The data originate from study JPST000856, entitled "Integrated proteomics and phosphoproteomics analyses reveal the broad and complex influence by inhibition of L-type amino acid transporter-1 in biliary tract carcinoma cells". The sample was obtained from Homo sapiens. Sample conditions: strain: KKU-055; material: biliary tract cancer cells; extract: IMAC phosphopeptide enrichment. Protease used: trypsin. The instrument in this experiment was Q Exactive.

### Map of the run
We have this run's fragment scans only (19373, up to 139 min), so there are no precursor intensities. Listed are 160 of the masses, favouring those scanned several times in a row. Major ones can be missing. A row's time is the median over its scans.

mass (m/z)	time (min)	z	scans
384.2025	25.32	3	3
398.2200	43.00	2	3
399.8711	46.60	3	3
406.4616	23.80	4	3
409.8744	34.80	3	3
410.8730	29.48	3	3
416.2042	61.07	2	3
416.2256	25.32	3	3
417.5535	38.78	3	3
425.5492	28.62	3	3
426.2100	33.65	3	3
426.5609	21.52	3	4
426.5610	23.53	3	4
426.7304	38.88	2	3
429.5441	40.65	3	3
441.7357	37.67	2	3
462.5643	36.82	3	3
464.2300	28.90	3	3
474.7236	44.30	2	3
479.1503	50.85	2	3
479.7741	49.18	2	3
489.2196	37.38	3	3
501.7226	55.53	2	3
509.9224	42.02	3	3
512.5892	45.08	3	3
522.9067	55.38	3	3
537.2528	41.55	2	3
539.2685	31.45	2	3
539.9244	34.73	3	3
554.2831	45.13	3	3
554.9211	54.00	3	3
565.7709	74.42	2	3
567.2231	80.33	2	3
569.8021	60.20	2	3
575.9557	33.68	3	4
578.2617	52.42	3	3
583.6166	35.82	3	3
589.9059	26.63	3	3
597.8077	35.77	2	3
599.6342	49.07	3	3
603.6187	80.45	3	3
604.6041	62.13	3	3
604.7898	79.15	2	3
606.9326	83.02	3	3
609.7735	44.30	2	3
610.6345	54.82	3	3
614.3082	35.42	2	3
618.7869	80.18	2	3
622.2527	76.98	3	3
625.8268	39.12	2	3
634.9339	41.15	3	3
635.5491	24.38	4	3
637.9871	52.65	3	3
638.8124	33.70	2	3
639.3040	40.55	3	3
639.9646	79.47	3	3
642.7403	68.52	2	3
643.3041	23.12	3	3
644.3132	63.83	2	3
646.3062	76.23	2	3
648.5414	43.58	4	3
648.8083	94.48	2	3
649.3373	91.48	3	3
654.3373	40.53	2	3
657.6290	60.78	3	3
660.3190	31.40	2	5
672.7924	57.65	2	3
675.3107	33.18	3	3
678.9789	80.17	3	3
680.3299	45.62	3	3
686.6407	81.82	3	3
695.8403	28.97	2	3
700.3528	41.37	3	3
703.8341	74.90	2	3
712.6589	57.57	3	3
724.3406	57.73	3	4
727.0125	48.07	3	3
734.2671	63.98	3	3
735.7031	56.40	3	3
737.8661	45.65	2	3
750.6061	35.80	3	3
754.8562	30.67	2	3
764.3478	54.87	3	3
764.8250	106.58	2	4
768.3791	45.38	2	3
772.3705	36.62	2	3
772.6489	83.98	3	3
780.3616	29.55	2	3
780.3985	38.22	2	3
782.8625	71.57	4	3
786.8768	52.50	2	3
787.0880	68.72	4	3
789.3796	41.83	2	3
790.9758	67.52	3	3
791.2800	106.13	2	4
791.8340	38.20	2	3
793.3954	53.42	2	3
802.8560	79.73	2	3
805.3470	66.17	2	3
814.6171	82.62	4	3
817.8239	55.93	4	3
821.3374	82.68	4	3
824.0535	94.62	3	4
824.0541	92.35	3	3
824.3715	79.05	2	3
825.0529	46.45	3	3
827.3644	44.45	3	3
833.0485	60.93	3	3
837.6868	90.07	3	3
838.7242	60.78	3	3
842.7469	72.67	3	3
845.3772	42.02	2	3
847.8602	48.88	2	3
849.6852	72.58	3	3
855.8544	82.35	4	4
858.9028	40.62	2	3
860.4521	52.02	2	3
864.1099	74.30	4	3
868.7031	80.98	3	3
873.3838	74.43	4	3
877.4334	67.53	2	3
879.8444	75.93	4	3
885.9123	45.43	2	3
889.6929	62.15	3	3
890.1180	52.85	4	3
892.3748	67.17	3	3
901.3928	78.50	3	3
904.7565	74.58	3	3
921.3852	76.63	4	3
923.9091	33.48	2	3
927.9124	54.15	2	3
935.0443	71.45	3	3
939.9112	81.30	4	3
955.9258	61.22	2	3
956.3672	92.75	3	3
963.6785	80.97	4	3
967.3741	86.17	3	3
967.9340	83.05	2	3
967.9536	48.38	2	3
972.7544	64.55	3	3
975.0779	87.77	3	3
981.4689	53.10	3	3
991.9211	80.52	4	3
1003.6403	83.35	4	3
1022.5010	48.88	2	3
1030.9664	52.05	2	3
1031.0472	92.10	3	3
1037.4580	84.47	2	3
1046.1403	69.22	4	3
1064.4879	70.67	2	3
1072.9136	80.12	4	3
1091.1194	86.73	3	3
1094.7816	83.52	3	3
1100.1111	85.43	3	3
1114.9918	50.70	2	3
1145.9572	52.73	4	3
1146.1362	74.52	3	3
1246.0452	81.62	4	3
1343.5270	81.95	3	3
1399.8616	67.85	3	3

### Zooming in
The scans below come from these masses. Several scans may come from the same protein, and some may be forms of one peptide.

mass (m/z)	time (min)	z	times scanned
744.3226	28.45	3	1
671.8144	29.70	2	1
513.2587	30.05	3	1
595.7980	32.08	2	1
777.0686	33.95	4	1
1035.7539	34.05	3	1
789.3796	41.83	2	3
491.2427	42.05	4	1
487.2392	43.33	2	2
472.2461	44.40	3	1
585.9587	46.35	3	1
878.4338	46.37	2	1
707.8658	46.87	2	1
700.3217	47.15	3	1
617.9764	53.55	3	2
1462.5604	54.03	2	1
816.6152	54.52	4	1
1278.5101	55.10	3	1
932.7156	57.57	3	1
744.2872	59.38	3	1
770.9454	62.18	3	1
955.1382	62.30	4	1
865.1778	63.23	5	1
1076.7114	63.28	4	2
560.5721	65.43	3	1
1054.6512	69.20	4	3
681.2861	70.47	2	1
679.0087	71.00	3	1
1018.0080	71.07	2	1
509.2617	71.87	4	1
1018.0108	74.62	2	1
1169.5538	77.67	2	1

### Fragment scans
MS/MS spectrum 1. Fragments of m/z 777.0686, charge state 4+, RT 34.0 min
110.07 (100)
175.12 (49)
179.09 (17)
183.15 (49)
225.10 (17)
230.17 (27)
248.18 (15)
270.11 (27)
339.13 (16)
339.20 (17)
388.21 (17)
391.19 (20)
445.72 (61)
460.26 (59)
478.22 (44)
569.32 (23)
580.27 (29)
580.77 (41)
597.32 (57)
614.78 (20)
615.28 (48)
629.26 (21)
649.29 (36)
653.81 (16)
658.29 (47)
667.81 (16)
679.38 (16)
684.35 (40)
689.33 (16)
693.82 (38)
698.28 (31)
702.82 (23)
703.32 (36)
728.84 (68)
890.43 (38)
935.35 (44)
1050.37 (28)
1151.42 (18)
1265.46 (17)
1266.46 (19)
Annotated peaks:
110.07,Imm-H
445.72,b6-H3PO4++
460.26,b2+
597.32,b3+
175.12,y1+
615.28,y5+
478.22,y4+
935.35,y7+
580.77,b9-H3PO4++ isotope
684.35,b4+
890.43,b6-H3PO4+
703.32,b12-H3PO4++ isotope
580.27,b9-H3PO4++
1050.37,y8+
270.11,int. PGD
230.17,tag ion
702.82,b12-H3PO4++
569.32,a3+
629.26,b9++
391.19,y3+
1266.46,y10+ isotope
1151.42,y9+
339.20,int. PIQ
1265.46,y10+
225.10,int. HS
Assignment: [+229.1629]-TEHSHS[+79.9663]PGDSSAPIQNTDC[+57.0215]C[+57.0215]HSSER
Estimated confidence: near certain, 98%
Lower-ranked matches: n/a

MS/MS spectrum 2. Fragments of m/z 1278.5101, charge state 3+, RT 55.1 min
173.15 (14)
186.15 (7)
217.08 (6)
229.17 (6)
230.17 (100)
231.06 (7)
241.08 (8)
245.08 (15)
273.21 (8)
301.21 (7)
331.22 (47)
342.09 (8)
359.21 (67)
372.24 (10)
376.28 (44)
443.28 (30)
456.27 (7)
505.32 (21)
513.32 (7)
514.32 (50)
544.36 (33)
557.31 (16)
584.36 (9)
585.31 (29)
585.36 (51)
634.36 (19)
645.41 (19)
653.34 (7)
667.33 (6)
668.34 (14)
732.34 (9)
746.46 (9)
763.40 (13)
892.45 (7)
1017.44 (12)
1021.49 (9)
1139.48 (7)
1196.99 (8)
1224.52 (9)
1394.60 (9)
Annotated peaks:
230.17,tag ion
359.21,b1+
331.22,a1+
376.28,y1+
585.31,b3+
505.32,y2+
634.36,y3+
557.31,a3+
668.34,b4-CH4SO+
763.40,y4+
732.34,b4+
1021.49,y6+
1394.60,y9+
892.45,y5+
456.27,b2+
Assignment: [+229.1629]-EPEM[+15.9949]PGPREES[+79.9663]EEEEDEDDEEEEEEEK[+229.1629]
Estimated confidence: very likely, 90%
Lower-ranked matches: n/a

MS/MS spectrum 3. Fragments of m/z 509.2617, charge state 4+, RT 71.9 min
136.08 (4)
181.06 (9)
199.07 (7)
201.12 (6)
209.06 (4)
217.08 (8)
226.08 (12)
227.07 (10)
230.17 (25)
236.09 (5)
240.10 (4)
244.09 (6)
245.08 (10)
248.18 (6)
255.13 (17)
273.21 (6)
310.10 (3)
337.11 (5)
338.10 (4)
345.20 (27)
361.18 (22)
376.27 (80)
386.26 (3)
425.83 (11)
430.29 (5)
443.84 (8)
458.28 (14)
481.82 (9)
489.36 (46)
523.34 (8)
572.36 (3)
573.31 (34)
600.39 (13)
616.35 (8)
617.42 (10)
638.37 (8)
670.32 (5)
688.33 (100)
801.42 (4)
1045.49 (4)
Annotated peaks:
688.33,b4+
376.27,y1+
489.36,y2+
573.31,b3+
345.20,b1+
230.17,tag ion
458.28,b2+
600.39,y3-NH3+
226.08,int. EN-H2O
227.07,int. ED-H2O
617.42,y3+
245.08,int. ED
217.08,int. ED-CO
244.09,int. EN
430.29,a2+
670.32,b4-H2O+
801.42,b5+
1045.49,b7+
Assignment: [+229.1629]-DLDDIEDENEQLK[+229.1629]
Estimated confidence: near certain, 99%
Lower-ranked matches: n/a

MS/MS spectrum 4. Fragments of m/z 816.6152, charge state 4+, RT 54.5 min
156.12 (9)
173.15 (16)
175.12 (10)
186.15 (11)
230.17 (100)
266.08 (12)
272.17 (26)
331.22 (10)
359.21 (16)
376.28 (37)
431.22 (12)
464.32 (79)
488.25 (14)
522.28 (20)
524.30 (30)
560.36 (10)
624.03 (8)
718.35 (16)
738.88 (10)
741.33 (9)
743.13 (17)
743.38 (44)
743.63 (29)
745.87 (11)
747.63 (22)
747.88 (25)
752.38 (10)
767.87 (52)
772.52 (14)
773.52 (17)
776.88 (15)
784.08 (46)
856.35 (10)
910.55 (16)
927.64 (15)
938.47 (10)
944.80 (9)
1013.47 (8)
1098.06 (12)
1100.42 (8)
Annotated peaks:
230.17,tag ion
464.32,y4++
376.28,y1+
359.21,b1+
927.64,y4+
488.25,b2+
1098.06,y12-NH3++
331.22,a1+
Assignment: [+229.1629]-EES[+79.9663]S[+79.9663]DDEDK[+229.1629]ES[+79.9663]EEEPPK[+229.1629]K[+229.1629]
Estimated confidence: toss-up, 55%
Lower-ranked matches: n/a

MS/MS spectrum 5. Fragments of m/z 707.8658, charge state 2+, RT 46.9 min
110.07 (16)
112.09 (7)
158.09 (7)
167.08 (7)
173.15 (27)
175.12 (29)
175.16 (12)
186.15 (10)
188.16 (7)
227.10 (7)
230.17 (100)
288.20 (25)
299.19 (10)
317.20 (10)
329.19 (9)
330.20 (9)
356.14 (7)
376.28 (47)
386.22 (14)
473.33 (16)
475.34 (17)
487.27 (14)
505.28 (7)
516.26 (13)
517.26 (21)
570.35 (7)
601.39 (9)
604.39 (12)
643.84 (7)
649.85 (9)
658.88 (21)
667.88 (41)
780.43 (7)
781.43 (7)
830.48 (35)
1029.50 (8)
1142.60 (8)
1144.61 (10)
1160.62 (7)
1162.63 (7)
Annotated peaks:
230.17,tag ion
376.28,y1+
830.48,y5+
658.88,precursor-H3PO4++
475.34,y2+
386.22,b2-H3PO4+
487.27,b3-H3PO4+
604.39,y3+
317.20,b1+
356.14,int. PEE
Assignment: [+229.1629]-SS[+79.9663]TPEEVK[+229.1629]
Estimated confidence: toss-up, 50%
Lower-ranked matches: [+229.1629]-SST[+79.9663]PEEVK[+229.1629] (toss-up, 40%)

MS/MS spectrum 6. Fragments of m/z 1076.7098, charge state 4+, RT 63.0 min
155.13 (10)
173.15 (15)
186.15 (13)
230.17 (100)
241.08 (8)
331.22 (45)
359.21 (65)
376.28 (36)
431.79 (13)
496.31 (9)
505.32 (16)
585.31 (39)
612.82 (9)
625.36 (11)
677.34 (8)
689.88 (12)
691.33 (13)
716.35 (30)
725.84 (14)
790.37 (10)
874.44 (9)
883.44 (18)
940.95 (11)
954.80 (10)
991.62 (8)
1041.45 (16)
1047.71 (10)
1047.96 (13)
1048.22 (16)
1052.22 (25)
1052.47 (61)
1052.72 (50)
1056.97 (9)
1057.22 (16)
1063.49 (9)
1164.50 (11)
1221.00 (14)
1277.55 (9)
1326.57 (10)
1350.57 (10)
Compared with scan 2, this peptide measures about 470.30 Da heavier. Recurring here: scan 2's b1+, b3+, y1+ and y2+.
Annotated peaks:
230.17,tag ion
359.21,b1+
1052.47,precursor-H3PO4++++ isotope
1052.72,precursor-H3PO4++++ 2nd isotope
585.31,b3+
376.28,y1+
716.35,b4+
1052.22,precursor-H3PO4++++
883.44,y10++
505.32,y2+
1041.45,b16-H3PO4++
1221.00,b19-H3PO4++
725.84,b11-H3PO4++
691.33,b10++
431.79,y3++
689.88,y7++
940.95,y11++
625.36,y6++
496.31,y4++
874.44,y10-H2O++
991.62,y4+
Assignment: [+229.1629]-EPEMPGPREES[+79.9663]EEEEDEDDEEEEEEEK[+229.1629]EK[+229.1629]
Estimated confidence: near certain, 99%
Lower-ranked matches: n/a

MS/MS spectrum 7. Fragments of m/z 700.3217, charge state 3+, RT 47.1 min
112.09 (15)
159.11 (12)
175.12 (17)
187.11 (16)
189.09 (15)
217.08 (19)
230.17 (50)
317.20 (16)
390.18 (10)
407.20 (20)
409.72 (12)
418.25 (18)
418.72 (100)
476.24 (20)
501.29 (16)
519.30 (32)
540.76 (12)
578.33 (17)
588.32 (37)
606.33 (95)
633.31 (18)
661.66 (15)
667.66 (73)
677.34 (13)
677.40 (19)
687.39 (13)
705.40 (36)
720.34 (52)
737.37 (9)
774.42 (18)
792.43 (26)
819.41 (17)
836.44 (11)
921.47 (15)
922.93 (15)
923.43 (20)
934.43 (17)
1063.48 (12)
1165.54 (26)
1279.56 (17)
Annotated peaks:
418.72,y7-H3PO4++
606.33,b4+
667.66,precursor-H3PO4+++
230.17,tag ion
588.32,b4-H2O+
705.40,b5+
519.30,b3+
792.43,b6+
1165.54,b9+
407.20,y3-H3PO4+
476.24,y8-H3PO4++
677.40,a5+
217.08,int. SE
774.42,b6-H2O+
418.25,b2+
175.12,y1+
578.33,a4+
187.11,int. SV
317.20,b1+
501.29,b3-H2O+
921.47,b7+
189.09,int. TS
112.09,Imm-R-NH3
687.39,b5-H2O+
159.11,int. SV-CO
540.76,y9-H3PO4++
836.44,y7-H3PO4+
737.37,y6-H3PO4+
Assignment: [+229.1629]-STTSVSEEDVSSRYS[+79.9663]R
Estimated confidence: likely, 75%
Lower-ranked matches: [+229.1629]-STTSVSEEDVS[+79.9663]SRYSR (long shot, 15%); [+229.1629]-STTSVSEEDVSS[+79.9663]RYSR (long shot, 10%)

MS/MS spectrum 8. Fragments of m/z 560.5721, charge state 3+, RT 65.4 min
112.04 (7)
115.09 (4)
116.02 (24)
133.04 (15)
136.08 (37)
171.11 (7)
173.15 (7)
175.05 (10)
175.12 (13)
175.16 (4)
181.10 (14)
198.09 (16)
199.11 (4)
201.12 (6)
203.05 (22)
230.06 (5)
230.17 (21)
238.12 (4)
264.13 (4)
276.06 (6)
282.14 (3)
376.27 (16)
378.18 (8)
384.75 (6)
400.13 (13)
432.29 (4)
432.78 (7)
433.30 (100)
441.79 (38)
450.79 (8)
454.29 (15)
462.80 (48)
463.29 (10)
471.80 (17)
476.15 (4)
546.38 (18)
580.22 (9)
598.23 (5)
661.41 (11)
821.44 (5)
Annotated peaks:
433.30,y2+
136.08,Imm-Y
203.05,b1+
230.17,tag ion
546.38,y3+
376.27,y1+
133.04,Imm-C(cam)
181.10,int. PT-H2O
400.13,b3-H3PO4+
661.41,y4+
175.05,a1+
171.11,int. LG
276.06,int. C[+57.0215]D
598.23,b5-H3PO4+
821.44,y5+
199.11,int. PT
Assignment: [+42.0106]-C[+57.0215]NT[+79.9663]PTYC[+57.0215]DLGK[+229.1629]
Estimated confidence: very likely, 95%
Lower-ranked matches: n/a

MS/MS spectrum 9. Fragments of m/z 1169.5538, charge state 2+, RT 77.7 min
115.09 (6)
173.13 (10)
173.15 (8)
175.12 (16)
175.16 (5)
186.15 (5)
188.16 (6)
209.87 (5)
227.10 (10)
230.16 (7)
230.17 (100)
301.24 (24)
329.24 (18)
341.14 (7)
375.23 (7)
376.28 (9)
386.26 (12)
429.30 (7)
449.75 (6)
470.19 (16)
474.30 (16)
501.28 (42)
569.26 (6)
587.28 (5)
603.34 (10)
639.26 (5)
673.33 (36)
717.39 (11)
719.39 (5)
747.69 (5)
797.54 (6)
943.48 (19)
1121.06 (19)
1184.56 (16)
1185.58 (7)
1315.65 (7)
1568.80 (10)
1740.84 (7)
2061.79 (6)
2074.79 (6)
Annotated peaks:
230.17,tag ion
501.28,b3+
673.33,b5+
301.24,a1+
943.48,y8+
329.24,b1+
474.30,y4+
470.19,int. PENE
175.12,y1+
1184.56,b10-H3PO4+
386.26,b2+
717.39,y6+
603.34,y5+
227.10,int. PE
375.23,y3+
341.14,int. PEN
569.26,int. PENEV
Assignment: [+229.1629]-VGDGDLS[+79.9663]AEEIPENEVSLR
Estimated confidence: near certain, 99%
Lower-ranked matches: n/a

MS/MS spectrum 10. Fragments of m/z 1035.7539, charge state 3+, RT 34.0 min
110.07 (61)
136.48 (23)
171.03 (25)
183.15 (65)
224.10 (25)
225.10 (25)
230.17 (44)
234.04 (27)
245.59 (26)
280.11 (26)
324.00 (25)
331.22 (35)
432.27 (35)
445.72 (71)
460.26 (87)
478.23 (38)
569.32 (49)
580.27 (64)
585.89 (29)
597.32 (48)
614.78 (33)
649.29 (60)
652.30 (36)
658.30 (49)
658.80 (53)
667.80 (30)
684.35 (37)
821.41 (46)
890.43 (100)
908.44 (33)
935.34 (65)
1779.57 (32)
Same neutral mass as scan 1, at another charge and at about the same time. Recurring here: that scan's b2+, b3+, b4+, y4+ and y7+.
Annotated peaks:
890.43,b6-H3PO4+
460.26,b2+
445.72,b6-H3PO4++
935.34,y7+
580.27,b9-H3PO4++
110.07,Imm-H
569.32,a3+
597.32,b3+
821.41,b5+
230.17,tag ion
478.23,y4+
684.35,b4+
432.27,a2+
331.22,b1+
225.10,int. HS
Assignment: [+229.1629]-TEHSHS[+79.9663]PGDSSAPIQNTDC[+57.0215]C[+57.0215]HSSER
Estimated confidence: very likely, 90%
Lower-ranked matches: n/a

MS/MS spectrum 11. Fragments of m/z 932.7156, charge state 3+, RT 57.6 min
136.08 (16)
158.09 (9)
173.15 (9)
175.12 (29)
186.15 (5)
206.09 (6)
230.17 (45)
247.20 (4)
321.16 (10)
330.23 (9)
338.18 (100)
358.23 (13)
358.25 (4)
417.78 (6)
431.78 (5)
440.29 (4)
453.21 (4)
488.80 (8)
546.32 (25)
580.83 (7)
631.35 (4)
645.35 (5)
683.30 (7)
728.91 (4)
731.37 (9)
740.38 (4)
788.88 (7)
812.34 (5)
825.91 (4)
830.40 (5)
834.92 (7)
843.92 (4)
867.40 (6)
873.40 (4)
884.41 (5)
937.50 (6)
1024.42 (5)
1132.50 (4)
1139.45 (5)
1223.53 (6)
Annotated peaks:
338.18,y2+
230.17,tag ion
175.12,y1+
546.32,b5++
136.08,Imm-Y
358.23,b1+
321.16,y2-NH3+
158.09,y1-NH3+
731.37,b9-H3PO4++
330.23,a1+
488.80,b4++
788.88,b10-H3PO4++
580.83,b6-H3PO4++
683.30,y5+
645.35,b7-H3PO4++
1024.42,y8-H3PO4+
1139.45,y9-H3PO4+
431.78,b3++
812.34,y6+
453.21,y3+
358.25,b2++
Assignment: [+229.1629]-QK[+229.1629]FNDS[+79.9663]EGDDT[+79.9663]EETEDYR
Estimated confidence: near certain, 99%
Lower-ranked matches: n/a

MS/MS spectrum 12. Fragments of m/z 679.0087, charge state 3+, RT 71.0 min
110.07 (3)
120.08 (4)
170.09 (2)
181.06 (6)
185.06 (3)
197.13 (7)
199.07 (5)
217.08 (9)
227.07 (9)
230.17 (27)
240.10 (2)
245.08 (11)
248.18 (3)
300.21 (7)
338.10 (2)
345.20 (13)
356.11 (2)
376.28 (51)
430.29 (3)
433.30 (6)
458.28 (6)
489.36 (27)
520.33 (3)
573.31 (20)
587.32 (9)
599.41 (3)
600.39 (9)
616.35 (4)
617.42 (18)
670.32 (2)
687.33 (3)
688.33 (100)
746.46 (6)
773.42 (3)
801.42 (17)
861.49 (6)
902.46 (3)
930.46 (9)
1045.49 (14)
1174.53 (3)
Compared with scan 3, this peptide measures about 0.99 Da heavier. Recurring here: scan 3's b2+, b3+, b4+, b5+, b7+, y1+, y2+ and y3+.
Annotated peaks:
688.33,b4+
376.28,y1+
489.36,y2+
230.17,tag ion
573.31,b3+
617.42,y3+
801.42,b5+
1045.49,b7+
345.20,b1+
245.08,int. ED
217.08,int. ED-CO
600.39,y3-NH3+
930.46,b6+
227.07,int. ED-H2O
861.49,y5+
458.28,b2+
746.46,y4+
430.29,a2+
773.42,a5+
599.41,y3-H2O+
902.46,a6+
1174.53,b8+
670.32,b4-H2O+
Assignment: [+229.1629]-DLDDIEDEN[+0.9840]EQLK[+229.1629]
Estimated confidence: very likely, 95%
Lower-ranked matches: n/a

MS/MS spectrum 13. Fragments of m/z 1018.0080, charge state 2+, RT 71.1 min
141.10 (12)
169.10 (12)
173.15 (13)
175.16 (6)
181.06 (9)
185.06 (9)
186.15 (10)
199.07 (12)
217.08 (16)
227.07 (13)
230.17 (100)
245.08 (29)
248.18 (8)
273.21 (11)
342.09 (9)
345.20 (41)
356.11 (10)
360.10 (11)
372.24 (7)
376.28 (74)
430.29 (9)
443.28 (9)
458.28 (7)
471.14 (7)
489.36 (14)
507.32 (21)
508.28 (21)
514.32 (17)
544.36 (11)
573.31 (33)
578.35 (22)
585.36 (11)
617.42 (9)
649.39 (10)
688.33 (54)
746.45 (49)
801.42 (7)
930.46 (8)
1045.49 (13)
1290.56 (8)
Same neutral mass as scan 12, in a different charge state and at about the same time. The peaks in common include that scan's b3+, b4+, b5+, b6+, b7+, y1+, y2+ and y3+.
Annotated peaks:
230.17,tag ion
376.28,y1+
688.33,b4+
345.20,b1+
573.31,b3+
245.08,int. ED
217.08,int. ED-CO
489.36,y2+
1045.49,b7+
227.07,int. ED-H2O
360.10,int. DEN[+0.9840]
342.09,int. DEN[+0.9840]-H2O
430.29,a2+
617.42,y3+
930.46,b6+
458.28,b2+
801.42,b5+
Assignment: [+229.1629]-DLDDIEDEN[+0.9840]EQLK[+229.1629]
Estimated confidence: very likely, 90%
Lower-ranked matches: [+229.1629]-DLDDIEDENEQLK[+229.1629] isolated at M+1 (long shot, 5%)

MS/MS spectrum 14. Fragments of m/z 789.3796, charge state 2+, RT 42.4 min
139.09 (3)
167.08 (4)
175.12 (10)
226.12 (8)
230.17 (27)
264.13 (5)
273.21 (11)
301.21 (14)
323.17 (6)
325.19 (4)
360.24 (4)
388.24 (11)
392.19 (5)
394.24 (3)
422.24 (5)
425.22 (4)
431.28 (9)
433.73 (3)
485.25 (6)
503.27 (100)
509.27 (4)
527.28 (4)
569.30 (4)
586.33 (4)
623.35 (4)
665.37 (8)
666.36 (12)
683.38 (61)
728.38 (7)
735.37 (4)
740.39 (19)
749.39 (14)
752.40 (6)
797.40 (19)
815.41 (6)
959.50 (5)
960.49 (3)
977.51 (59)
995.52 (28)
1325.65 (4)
Annotated peaks:
503.27,b3+
683.38,y6+
977.51,y9-H3PO4+
230.17,tag ion
740.39,precursor-H3PO4++
797.40,b6-H3PO4+
301.21,b1+
666.36,y6-NH3+
273.21,a1+
388.24,b2+
175.12,y1+
226.12,int. PQ
665.37,y6-H2O+
728.38,b5+
752.40,y7-H3PO4+
485.25,b3-H2O+
323.17,int. PPQ
422.24,int. PPQV
586.33,y5+
360.24,a2+
325.19,int. PQV
509.27,int. PPQVS
569.30,y5-NH3+
Assignment: [+229.1629]-ASDPQS[+79.9663]PPQVSR
Estimated confidence: near certain, 99%
Lower-ranked matches: n/a

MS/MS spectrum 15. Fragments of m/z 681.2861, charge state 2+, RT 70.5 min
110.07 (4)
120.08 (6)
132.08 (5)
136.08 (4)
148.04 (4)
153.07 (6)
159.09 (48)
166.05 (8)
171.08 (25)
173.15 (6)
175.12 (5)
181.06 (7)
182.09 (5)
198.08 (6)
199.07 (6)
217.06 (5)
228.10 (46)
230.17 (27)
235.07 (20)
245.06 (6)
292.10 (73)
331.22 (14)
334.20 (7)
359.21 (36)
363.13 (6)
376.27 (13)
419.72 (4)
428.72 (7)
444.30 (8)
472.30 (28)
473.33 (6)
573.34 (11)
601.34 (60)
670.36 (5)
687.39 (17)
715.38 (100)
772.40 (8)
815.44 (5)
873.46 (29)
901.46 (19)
Annotated peaks:
715.38,b4+
292.10,y3-H3PO4+
601.34,b3+
159.09,Imm-W
359.21,b1+
873.46,a5+
472.30,b2+
230.17,tag ion
235.07,y2-H3PO4+
901.46,b5+
687.39,a4+
331.22,a1+
573.34,a3+
444.30,a2+
166.05,y1+
363.13,y4-H3PO4+
148.04,y1-H2O+
Assignment: [+229.1629]-ELENWAGS[+79.9663]M[+15.9949]
Estimated confidence: near certain, 99%
Lower-ranked matches: n/a

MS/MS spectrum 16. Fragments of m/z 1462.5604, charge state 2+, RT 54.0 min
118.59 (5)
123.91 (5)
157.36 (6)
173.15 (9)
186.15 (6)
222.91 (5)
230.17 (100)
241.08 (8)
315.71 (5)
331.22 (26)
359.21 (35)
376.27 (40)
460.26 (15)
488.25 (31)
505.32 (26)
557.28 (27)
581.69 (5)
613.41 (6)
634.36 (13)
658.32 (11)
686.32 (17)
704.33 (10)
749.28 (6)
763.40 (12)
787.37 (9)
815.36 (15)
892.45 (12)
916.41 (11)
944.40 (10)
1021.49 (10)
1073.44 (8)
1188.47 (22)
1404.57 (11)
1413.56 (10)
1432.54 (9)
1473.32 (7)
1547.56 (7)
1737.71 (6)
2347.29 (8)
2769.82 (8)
Relative to scan 6, the neutral mass is about 1379.70 Da lighter. The peaks in common include scan 6's b1+, y1+ and y2+.
Annotated peaks:
230.17,tag ion
376.27,y1+
359.21,b1+
488.25,b2+
557.28,b3-H3PO4+
505.32,y2+
331.22,a1+
1188.47,b8-H3PO4+
686.32,b4-H3PO4+
460.26,a2+
815.36,b5-H3PO4+
634.36,y3+
892.45,y5+
763.40,y4+
1413.56,precursor-H3PO4++
944.40,b6-H3PO4+
1021.49,y6+
1432.54,b10-H3PO4+
1073.44,b7-H3PO4+
1547.56,b11-H3PO4+
Assignment: [+229.1629]-EES[+79.9663]EEEEDEDDEEEEEEEK[+229.1629]
Estimated confidence: near certain, 99%
Lower-ranked matches: n/a

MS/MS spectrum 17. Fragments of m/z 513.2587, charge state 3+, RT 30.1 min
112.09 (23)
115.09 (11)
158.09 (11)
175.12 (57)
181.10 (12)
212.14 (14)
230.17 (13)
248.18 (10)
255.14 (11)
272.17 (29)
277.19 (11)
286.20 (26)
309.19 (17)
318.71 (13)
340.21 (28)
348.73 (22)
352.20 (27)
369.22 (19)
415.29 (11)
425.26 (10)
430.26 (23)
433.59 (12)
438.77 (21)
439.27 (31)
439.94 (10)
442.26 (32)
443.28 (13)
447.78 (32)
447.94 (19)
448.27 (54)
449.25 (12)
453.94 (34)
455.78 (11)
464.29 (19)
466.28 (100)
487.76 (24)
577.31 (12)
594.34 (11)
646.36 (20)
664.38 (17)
Annotated peaks: none made
Assignment: no peptide assigned

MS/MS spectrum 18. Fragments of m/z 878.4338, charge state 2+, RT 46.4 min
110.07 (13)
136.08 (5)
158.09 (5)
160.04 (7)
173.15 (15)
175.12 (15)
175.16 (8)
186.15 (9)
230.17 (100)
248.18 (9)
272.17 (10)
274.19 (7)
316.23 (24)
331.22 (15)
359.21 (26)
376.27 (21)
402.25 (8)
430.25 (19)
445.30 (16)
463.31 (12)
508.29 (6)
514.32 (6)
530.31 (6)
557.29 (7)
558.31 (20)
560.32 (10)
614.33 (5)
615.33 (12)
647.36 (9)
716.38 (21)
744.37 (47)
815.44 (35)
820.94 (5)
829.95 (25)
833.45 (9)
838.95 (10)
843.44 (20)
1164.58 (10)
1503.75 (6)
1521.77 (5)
Annotated peaks:
230.17,tag ion
744.37,b5+
815.44,y6-H3PO4+
359.21,b1+
716.38,a5+
376.27,y1+
843.44,b6+
558.31,b3+
430.25,b2+
445.30,y2-H2O+
331.22,a1+
615.33,b4+
463.31,y2+
560.32,y3-H2O+
647.36,y4-H3PO4+
402.25,a2+
530.31,a3+
Assignment: [+229.1629]-EAQGEVPAS[+79.9663]DSK[+229.1629]
Estimated confidence: likely, 75%
Lower-ranked matches: [+229.1629]-EAQGEVPASDS[+79.9663]K[+229.1629] (long shot, 20%)

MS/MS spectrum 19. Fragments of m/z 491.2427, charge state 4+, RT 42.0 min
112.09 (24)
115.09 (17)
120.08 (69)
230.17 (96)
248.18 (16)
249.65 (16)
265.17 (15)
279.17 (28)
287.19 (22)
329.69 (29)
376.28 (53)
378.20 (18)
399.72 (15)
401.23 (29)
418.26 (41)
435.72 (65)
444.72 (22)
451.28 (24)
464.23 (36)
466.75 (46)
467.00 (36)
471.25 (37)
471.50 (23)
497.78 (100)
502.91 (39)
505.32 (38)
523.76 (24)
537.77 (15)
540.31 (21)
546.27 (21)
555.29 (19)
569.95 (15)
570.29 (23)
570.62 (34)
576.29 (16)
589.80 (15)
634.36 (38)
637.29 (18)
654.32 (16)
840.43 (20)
Annotated peaks:
497.78,y6++
230.17,tag ion
120.08,Imm-F
435.72,b6-H3PO4++
376.28,y1+
466.75,precursor-H3PO4++++
505.32,y2+
634.36,y3+
464.23,b7-H3PO4++
467.00,precursor-H3PO4++++ isotope
401.23,b2+
279.17,b3++
112.09,Imm-R-NH3
287.19,b1+
540.31,b3-NH3+
555.29,y7++
378.20,b5-H3PO4++
654.32,y9-H3PO4++
589.80,y8-H3PO4++
537.77,b8-H3PO4++
Assignment: [+229.1629]-GNRES[+79.9663]DGFREEK[+229.1629]
Estimated confidence: near certain, 99%
Lower-ranked matches: n/a

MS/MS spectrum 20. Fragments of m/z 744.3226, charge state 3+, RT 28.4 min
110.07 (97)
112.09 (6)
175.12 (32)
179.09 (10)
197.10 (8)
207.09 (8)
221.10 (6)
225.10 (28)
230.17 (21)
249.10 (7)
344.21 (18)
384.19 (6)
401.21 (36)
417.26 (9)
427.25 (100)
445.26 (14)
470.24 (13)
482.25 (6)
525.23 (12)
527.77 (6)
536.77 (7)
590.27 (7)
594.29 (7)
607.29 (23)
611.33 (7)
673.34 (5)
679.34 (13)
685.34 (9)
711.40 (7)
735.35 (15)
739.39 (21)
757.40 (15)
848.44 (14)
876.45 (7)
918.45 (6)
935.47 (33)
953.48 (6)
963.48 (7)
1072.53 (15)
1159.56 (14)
Annotated peaks:
427.25,b2-H3PO4+
110.07,Imm-H
401.21,y3+
935.47,y8-H3PO4+
175.12,y1+
225.10,int. HS
607.29,y5-H3PO4+
230.17,tag ion
739.39,b5-H3PO4+
344.21,b1+
1072.53,y9-H3PO4+
735.35,y6-H3PO4+
1159.56,y10-H3PO4+
848.44,y7-H3PO4+
470.24,y4-H3PO4+
525.23,b2+
207.09,int. HS-H2O
197.10,int. HS-CO
876.45,b6-H3PO4+
594.29,a3+
611.33,b4-H3PO4+
536.77,y9-H3PO4++
963.48,b7-H3PO4+
482.25,b7-H3PO4++
112.09,Imm-R-NH3
384.19,y3-NH3+
Assignment: [+229.1629]-NT[+79.9663]PSQHSHSIQHS[+79.9663]PER
Estimated confidence: likely, 65%
Lower-ranked matches: [+229.1629]-NTPS[+79.9663]QHSHSIQHS[+79.9663]PER (long shot, 30%)

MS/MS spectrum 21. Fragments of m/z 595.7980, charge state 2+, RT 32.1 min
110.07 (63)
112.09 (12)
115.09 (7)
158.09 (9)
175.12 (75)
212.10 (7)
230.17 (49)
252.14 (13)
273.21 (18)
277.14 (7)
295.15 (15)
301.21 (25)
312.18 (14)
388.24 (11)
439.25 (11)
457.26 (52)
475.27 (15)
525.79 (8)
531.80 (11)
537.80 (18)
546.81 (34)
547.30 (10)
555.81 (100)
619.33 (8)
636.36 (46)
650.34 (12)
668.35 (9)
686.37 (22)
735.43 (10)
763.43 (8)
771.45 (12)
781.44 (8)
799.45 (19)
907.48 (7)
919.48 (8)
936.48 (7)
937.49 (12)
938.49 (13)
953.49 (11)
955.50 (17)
Annotated peaks:
175.12,y1+
110.07,Imm-H
457.26,b3-H3PO4+
230.17,tag ion
636.36,y5+
546.81,precursor-H3PO4++
301.21,b1+
273.21,a1+
295.15,y2-NH3+
312.18,y2+
112.09,Imm-R-NH3
388.24,b2+
158.09,y1-NH3+
668.35,b5-H3PO4+
781.44,b6-H3PO4+
619.33,y5-NH3+
212.10,int. PN
Assignment: [+229.1629]-ASS[+79.9663]PNLHR
Estimated confidence: near certain, 99%
Lower-ranked matches: n/a

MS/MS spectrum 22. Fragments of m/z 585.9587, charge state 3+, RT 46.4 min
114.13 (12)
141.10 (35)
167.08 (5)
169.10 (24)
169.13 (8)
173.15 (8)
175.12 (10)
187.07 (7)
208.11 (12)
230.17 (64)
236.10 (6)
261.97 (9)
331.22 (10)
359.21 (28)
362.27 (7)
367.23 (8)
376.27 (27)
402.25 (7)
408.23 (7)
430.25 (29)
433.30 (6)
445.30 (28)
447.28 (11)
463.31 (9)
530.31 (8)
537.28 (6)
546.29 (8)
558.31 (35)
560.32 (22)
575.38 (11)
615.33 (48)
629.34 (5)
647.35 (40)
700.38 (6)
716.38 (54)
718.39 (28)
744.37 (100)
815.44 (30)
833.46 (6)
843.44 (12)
Annotated peaks:
744.37,b5+
230.17,tag ion
716.38,a5+
615.33,b4+
647.35,y4-H3PO4+
558.31,b3+
141.10,int. PA-CO
815.44,y6-H3PO4+
430.25,b2+
718.39,y5-H3PO4+
445.30,y2-H3PO4+
359.21,b1+
376.27,y1+
169.10,int. PA
560.32,y3-H3PO4+
843.44,b6+
331.22,a1+
530.31,a3+
408.23,y6-H3PO4++
402.25,a2+
187.07,int. GE
Assignment: [+229.1629]-EAQGEVPASDS[+79.9663]K[+229.1629]
Estimated confidence: likely, 70%
Lower-ranked matches: [+229.1629]-EAQGEVPAS[+79.9663]DSK[+229.1629] (long shot, 25%)

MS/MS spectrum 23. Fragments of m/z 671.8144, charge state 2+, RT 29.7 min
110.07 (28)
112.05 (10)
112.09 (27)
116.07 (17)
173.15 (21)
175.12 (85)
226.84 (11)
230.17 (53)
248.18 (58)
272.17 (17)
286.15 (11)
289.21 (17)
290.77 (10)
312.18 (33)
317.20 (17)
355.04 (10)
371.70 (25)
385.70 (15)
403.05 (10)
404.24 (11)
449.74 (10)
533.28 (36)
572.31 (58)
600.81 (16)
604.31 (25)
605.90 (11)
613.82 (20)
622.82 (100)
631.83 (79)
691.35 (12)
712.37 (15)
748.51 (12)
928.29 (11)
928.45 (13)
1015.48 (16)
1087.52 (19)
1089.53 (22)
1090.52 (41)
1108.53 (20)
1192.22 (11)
Annotated peaks:
622.82,precursor-H3PO4++
175.12,y1+
572.31,y5+
230.17,tag ion
533.28,b3+
112.09,Imm-R-NH3
604.31,b4+
317.20,b1+
289.21,a1+
712.37,y7-H3PO4+
928.45,y9-H3PO4+
404.24,b2+
286.15,y2-NH3+
Assignment: [+229.1629]-SSEAS[+79.9663]PTAQR
Estimated confidence: very likely, 95%
Lower-ranked matches: n/a

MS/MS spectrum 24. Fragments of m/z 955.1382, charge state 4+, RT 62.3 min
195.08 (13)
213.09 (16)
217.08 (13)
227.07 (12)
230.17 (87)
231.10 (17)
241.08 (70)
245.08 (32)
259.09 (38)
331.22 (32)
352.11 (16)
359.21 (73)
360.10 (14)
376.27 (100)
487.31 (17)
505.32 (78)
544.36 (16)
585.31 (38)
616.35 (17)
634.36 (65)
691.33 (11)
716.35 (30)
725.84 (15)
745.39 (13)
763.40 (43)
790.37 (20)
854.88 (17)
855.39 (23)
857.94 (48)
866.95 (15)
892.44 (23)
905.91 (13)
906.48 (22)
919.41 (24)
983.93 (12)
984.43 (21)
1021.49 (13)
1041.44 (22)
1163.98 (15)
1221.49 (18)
Relative to scan 2, this peptide measures about 15.98 Da lighter. Recurring here: that scan's b1+, b3+, y1+, y2+, y3+, y4+, y5+ and y6+. Moved by the same mass: scan 2's b4+ to 716.35.
Annotated peaks:
376.27,y1+
230.17,tag ion
505.32,y2+
359.21,b1+
241.08,int. EE-H2O
634.36,y3+
763.40,y4+
585.31,b3+
259.09,int. EE
331.22,a1+
245.08,int. ED
716.35,b4+
919.41,b14-H3PO4++
855.39,b13-H3PO4++ isotope
892.44,y5+
1041.44,b16-H3PO4++
984.43,b15-H3PO4++ isotope
790.37,b12-H3PO4++
854.88,b13-H3PO4++
231.10,int. EE-CO
487.31,y2-H2O+
616.35,y3-H2O+
725.84,b11-H3PO4++
360.10,int. DED
745.39,y4-H2O+
1021.49,y6+
217.08,int. ED-CO
983.93,b15-H3PO4++
227.07,int. ED-H2O
691.33,b10++
Assignment: [+229.1629]-EPEMPGPREES[+79.9663]EEEEDEDDEEEEEEEK[+229.1629]
Estimated confidence: near certain, 99%
Lower-ranked matches: n/a

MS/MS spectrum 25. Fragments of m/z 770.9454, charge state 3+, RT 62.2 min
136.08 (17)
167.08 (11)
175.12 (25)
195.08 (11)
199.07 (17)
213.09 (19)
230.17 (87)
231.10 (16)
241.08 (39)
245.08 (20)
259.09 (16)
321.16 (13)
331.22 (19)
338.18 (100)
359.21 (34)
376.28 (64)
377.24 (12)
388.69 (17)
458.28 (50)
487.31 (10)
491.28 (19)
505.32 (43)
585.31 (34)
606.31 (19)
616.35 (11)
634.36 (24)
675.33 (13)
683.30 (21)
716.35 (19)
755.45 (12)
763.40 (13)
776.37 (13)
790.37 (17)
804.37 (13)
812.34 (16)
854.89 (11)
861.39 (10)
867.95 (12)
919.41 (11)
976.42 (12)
Against scan 11, the neutral mass is about 485.31 Da lighter. Recurring here: that scan's y1+, y2+, y5+ and y6+.
Annotated peaks:
338.18,y2+
230.17,tag ion
175.12,y1+
683.30,y5+
491.28,b2+
606.31,b3+
136.08,Imm-Y
812.34,y6+
321.16,y2-NH3+
804.37,b5-H3PO4+
675.33,b4-H3PO4+
377.24,b1+
976.42,b7-H3PO4+
861.39,b6-H3PO4+
Assignment: [+229.1629]-FNDS[+79.9663]EGDDT[+79.9663]EETEDYR
Estimated confidence: near certain, 99%
Lower-ranked matches: n/a

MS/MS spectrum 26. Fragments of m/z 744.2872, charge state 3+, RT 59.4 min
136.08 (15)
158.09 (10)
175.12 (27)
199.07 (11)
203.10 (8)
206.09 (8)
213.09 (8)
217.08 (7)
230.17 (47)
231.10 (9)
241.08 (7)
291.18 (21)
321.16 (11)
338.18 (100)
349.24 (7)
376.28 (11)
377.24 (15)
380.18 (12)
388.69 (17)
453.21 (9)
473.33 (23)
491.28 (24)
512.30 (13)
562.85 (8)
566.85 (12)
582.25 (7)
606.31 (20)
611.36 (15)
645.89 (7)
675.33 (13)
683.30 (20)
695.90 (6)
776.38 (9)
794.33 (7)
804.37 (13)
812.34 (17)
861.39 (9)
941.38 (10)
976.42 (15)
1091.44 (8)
Against scan 25, this peptide measures about 79.97 Da lighter. Shared peaks include scan 25's b1+, b2+, b3+, y1+, y2+, y5+ and y6+.
Annotated peaks:
338.18,y2+
230.17,tag ion
175.12,y1+
491.28,b2+
683.30,y5+
606.31,b3+
812.34,y6+
377.24,b1+
136.08,Imm-Y
976.42,b7-H3PO4+
675.33,b4-H3PO4+
804.37,b5-H3PO4+
199.07,int. DT-H2O
321.16,y2-NH3+
158.09,y1-NH3+
941.38,y7+
231.10,int. TE
861.39,b6-H3PO4+
453.21,y3+
213.09,int. TE-H2O
203.10,int. TE-CO
1091.44,b8-H3PO4+
217.08,int. DT
349.24,a1+
794.33,y6-H2O+
582.25,y4+
Assignment: [+229.1629]-FNDS[+79.9663]EGDDTEETEDYR
Estimated confidence: near certain, 99%
Lower-ranked matches: n/a

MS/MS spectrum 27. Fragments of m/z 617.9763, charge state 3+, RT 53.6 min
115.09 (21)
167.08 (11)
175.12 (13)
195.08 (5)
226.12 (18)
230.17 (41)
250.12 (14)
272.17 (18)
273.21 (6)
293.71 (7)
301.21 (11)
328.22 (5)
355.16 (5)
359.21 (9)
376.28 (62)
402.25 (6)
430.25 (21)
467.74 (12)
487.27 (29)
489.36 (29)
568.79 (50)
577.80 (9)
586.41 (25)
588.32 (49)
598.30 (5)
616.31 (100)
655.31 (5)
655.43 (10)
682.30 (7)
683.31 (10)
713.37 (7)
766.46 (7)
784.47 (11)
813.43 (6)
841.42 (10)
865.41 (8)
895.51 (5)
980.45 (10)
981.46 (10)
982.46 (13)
Annotated peaks:
616.31,b4+
376.28,y1+
588.32,a4+
230.17,tag ion
489.36,y2+
487.27,b3+
586.41,y3+
430.25,b2+
226.12,int. PQ
301.21,b1+
784.47,y5-H3PO4+
655.43,y4-H3PO4+
841.42,b6+
713.37,b5+
293.71,y3++
813.43,a6+
273.21,a1+
402.25,a2+
328.22,y4-H3PO4++
598.30,b4-H2O+
355.16,int. EPQ
Assignment: [+229.1629]-AEGEPQEES[+79.9663]PLK[+229.1629]
Estimated confidence: near certain, 99%
Lower-ranked matches: n/a

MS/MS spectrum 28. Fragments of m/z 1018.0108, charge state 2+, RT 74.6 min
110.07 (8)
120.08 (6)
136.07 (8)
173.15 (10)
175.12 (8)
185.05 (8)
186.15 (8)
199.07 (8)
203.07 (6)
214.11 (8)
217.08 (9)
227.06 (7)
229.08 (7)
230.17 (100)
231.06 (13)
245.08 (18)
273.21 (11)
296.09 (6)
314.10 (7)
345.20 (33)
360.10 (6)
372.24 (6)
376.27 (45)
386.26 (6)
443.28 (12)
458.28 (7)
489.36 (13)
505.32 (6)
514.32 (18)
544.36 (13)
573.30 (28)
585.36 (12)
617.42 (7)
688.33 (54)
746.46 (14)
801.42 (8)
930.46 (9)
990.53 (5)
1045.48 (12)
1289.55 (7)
The same neutral mass as scan 12, at another charge, but 4 min later. The peaks in common include scan 12's b4+, b5+, b6+, b7+, y1+, y2+, y3+ and y4+.
Annotated peaks:
230.17,tag ion
688.33,b4+
376.27,y1+
345.20,b1+
573.30,b3+
245.08,int. ED
746.46,y4+
489.36,y2+
231.06,int. DD
1045.48,b7+
217.08,int. ED-CO
930.46,b6+
801.42,b5+
1289.55,b9+
227.06,int. ED-H2O
617.42,y3+
458.28,b2+
203.07,int. DD-CO
360.10,int. DEN[+0.9840]
990.53,y6+
Assignment: [+229.1629]-DLDDIEDEN[+0.9840]EQLK[+229.1629]
Estimated confidence: near certain, 98%
Lower-ranked matches: n/a

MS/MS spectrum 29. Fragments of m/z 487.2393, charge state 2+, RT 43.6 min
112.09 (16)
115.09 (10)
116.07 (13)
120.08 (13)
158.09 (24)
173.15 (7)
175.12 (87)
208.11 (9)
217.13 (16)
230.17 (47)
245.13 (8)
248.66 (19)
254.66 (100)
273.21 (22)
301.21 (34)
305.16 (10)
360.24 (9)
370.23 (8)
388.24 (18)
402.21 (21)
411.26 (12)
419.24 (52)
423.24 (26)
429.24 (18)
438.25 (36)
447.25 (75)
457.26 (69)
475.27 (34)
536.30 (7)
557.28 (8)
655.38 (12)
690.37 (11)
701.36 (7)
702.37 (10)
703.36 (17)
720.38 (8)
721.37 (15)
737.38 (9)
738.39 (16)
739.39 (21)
Annotated peaks:
175.12,y1+
419.24,y3+
158.09,y1-NH3+
402.21,y7++
112.09,Imm-R-NH3
120.08,Imm-F
702.37,y6+
Assignment: [+42.0106]-QTPADFPR
Estimated confidence: long shot, 25%
Lower-ranked matches: n/a

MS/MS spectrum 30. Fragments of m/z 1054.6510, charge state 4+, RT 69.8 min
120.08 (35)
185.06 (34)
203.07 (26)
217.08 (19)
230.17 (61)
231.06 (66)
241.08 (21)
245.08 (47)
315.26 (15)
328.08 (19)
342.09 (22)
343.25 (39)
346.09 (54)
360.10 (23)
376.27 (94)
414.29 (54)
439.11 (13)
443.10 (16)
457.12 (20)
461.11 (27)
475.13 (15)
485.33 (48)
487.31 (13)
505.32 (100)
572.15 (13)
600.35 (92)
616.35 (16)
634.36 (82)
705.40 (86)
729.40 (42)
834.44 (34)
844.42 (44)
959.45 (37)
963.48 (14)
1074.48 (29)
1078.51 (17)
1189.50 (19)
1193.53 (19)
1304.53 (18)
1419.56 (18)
Annotated peaks: none made
Assignment: no confident match

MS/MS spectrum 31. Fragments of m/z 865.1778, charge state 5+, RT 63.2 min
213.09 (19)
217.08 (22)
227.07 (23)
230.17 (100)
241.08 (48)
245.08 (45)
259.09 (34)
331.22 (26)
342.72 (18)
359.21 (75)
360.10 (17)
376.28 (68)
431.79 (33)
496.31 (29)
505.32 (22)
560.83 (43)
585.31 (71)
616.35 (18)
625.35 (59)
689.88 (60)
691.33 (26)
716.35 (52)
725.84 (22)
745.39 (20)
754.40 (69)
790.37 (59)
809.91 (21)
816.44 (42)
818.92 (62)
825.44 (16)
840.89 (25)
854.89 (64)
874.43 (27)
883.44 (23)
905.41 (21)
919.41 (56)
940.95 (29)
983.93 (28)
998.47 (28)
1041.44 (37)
Annotated peaks:
230.17,tag ion
359.21,b1+
585.31,b3+
754.40,y8++
376.28,y1+
818.92,y9++
689.88,y7++
625.35,y6++
716.35,b4+
241.08,int. EE-H2O
245.08,int. ED
560.83,y5++
259.09,int. EE
431.79,y3++
940.95,y11++
496.31,y4++
998.47,y12++
874.43,y10-H2O++
227.07,int. ED-H2O
883.44,y10++
505.32,y2+
217.08,int. ED-CO
809.91,y9-H2O++
745.39,y8-H2O++
616.35,y6-H2O++
360.10,int. DED
Assignment: [+229.1629]-EPEMP[+15.9949]GPREES[+79.9663]EEEEDEDDEEEEEEEK[+229.1629]EK[+229.1629] isolated at M+2
Estimated confidence: very likely, 85%
Lower-ranked matches: [+229.1629]-EPEM[+15.9949]PGPREES[+79.9663]EEEEDEDDEEEEEEEK[+229.1629]EK[+229.1629] isolated at M+2 (long shot, 10%); [+229.1629]-EPEMPGP[+15.9949]REES[+79.9663]EEEEDEDDEEEEEEEK[+229.1629]EK[+229.1629] isolated at M+2 (long shot, 5%)

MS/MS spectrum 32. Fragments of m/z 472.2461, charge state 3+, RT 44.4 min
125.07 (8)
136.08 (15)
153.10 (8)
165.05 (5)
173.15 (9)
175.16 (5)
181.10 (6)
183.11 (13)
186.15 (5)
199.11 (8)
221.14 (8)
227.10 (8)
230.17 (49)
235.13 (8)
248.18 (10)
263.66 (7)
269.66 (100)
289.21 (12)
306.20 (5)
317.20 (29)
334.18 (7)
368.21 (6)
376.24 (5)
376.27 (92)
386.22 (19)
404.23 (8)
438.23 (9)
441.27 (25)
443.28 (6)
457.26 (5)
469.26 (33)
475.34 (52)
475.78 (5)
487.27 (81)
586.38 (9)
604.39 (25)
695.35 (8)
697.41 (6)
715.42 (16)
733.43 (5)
Annotated peaks:
376.27,y1+
487.27,b3-H3PO4+
475.34,y2+
230.17,tag ion
317.20,b1+
604.39,y3+
386.22,b2-H2O+
715.42,y4-H2O+
289.21,a1+
586.38,y3-H2O+
199.11,int. PE-CO
227.10,int. PE
404.23,b2+
376.24,a2+
457.26,y6-H3PO4++
733.43,y4+
Assignment: [+229.1629]-SST[+79.9663]PEEVK[+229.1629]
Estimated confidence: very likely, 95%
Lower-ranked matches: n/a

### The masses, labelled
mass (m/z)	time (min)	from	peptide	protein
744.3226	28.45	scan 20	[+229.1629]-NT[+79.9663]PSQHSHSIQHS[+79.9663]PER (site uncertain)	BCLAF1
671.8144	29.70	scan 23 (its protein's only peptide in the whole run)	[+229.1629]-SSEAS[+79.9663]PTAQR	BRAP (rests on one peptide)
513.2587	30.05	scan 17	unknown	-
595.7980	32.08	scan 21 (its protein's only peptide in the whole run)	[+229.1629]-ASS[+79.9663]PNLHR	NEK3 (rests on one peptide)
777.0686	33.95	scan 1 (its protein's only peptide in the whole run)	[+229.1629]-TEHSHS[+79.9663]PGDSSAPIQNTDC[+57.0215]C[+57.0215]HSSER	RLF (rests on one peptide)
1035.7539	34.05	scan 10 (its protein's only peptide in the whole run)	[+229.1629]-TEHSHS[+79.9663]PGDSSAPIQNTDC[+57.0215]C[+57.0215]HSSER	RLF (rests on one peptide)
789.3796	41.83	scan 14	[+229.1629]-ASDPQS[+79.9663]PPQVSR	TAOK1
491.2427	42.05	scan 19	[+229.1629]-GNRES[+79.9663]DGFREEK[+229.1629]	BCLAF1
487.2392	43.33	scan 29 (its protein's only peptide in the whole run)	[+42.0106]-QTPADFPR (only a guess)	RPS6KA1, if the peptide is right (rests on one peptide)
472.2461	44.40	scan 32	[+229.1629]-SST[+79.9663]PEEVK[+229.1629]	CFL1
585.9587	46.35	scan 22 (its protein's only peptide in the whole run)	[+229.1629]-EAQGEVPASDS[+79.9663]K[+229.1629] (site uncertain)	SLC34A2 (rests on one peptide)
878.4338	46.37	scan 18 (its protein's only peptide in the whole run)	[+229.1629]-EAQGEVPAS[+79.9663]DSK[+229.1629] (site uncertain)	SLC34A2 (rests on one peptide)
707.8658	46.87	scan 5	[+229.1629]-SS[+79.9663]TPEEVK[+229.1629] (site uncertain)	CFL1
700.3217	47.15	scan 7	[+229.1629]-STTSVSEEDVSSRYS[+79.9663]R (site uncertain)	PAWR
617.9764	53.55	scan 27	[+229.1629]-AEGEPQEES[+79.9663]PLK[+229.1629]	BCLAF1
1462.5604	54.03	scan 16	[+229.1629]-EES[+79.9663]EEEEDEDDEEEEEEEK[+229.1629]	DEK
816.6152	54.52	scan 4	[+229.1629]-EES[+79.9663]S[+79.9663]DDEDK[+229.1629]ES[+79.9663]EEEPPK[+229.1629]K[+229.1629] (uncertain)	DEK, if the peptide is right
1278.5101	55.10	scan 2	[+229.1629]-EPEM[+15.9949]PGPREES[+79.9663]EEEEDEDDEEEEEEEK[+229.1629]	DEK
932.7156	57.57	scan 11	[+229.1629]-QK[+229.1629]FNDS[+79.9663]EGDDT[+79.9663]EETEDYR	BCLAF1
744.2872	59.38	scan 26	[+229.1629]-FNDS[+79.9663]EGDDTEETEDYR	BCLAF1
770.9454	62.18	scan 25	[+229.1629]-FNDS[+79.9663]EGDDT[+79.9663]EETEDYR	BCLAF1
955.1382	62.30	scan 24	[+229.1629]-EPEMPGPREES[+79.9663]EEEEDEDDEEEEEEEK[+229.1629]	DEK
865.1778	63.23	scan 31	[+229.1629]-EPEMP[+15.9949]GPREES[+79.9663]EEEEDEDDEEEEEEEK[+229.1629]EK[+229.1629] isolated at M+2 (site uncertain)	DEK
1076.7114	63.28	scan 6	[+229.1629]-EPEMPGPREES[+79.9663]EEEEDEDDEEEEEEEK[+229.1629]EK[+229.1629]	DEK
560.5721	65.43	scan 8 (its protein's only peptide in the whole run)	[+42.0106]-C[+57.0215]NT[+79.9663]PTYC[+57.0215]DLGK[+229.1629]	VDAC3 (rests on one peptide)
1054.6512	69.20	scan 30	unknown	-
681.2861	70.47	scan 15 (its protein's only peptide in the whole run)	[+229.1629]-ELENWAGS[+79.9663]M[+15.9949]	CHMP4B (rests on one peptide)
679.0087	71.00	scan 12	[+229.1629]-DLDDIEDEN[+0.9840]EQLK[+229.1629]	PAWR
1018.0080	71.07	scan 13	[+229.1629]-DLDDIEDEN[+0.9840]EQLK[+229.1629]	PAWR
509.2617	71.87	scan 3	[+229.1629]-DLDDIEDENEQLK[+229.1629]	PAWR
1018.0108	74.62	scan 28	[+229.1629]-DLDDIEDEN[+0.9840]EQLK[+229.1629]	PAWR
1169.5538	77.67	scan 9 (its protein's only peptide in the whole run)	[+229.1629]-VGDGDLS[+79.9663]AEEIPENEVSLR	RRP1B (rests on one peptide)

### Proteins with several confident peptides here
- Scans 2, 6, 16, 24 and 31: 3 peptides of Protein DEK (DEK, P35659). These scans cover residues 22-50 of its 375 residues. Scan 4 may belong here too.
- Scans 3, 7, 12, 13 and 28: 2 peptides of PRKC apoptosis WT1 regulator protein (PAWR, Q96IZ0). These scans cover residues 228-243 and 313-325 of its 340 residues.
- Scans 11, 19, 20, 25, 26 and 27: 5 peptides of Bcl-2-associated transcription factor 1 (BCLAF1, Q9NYF8). These scans cover residues 169-180, 256-271, 392-409 and 446-457 of its 920 residues.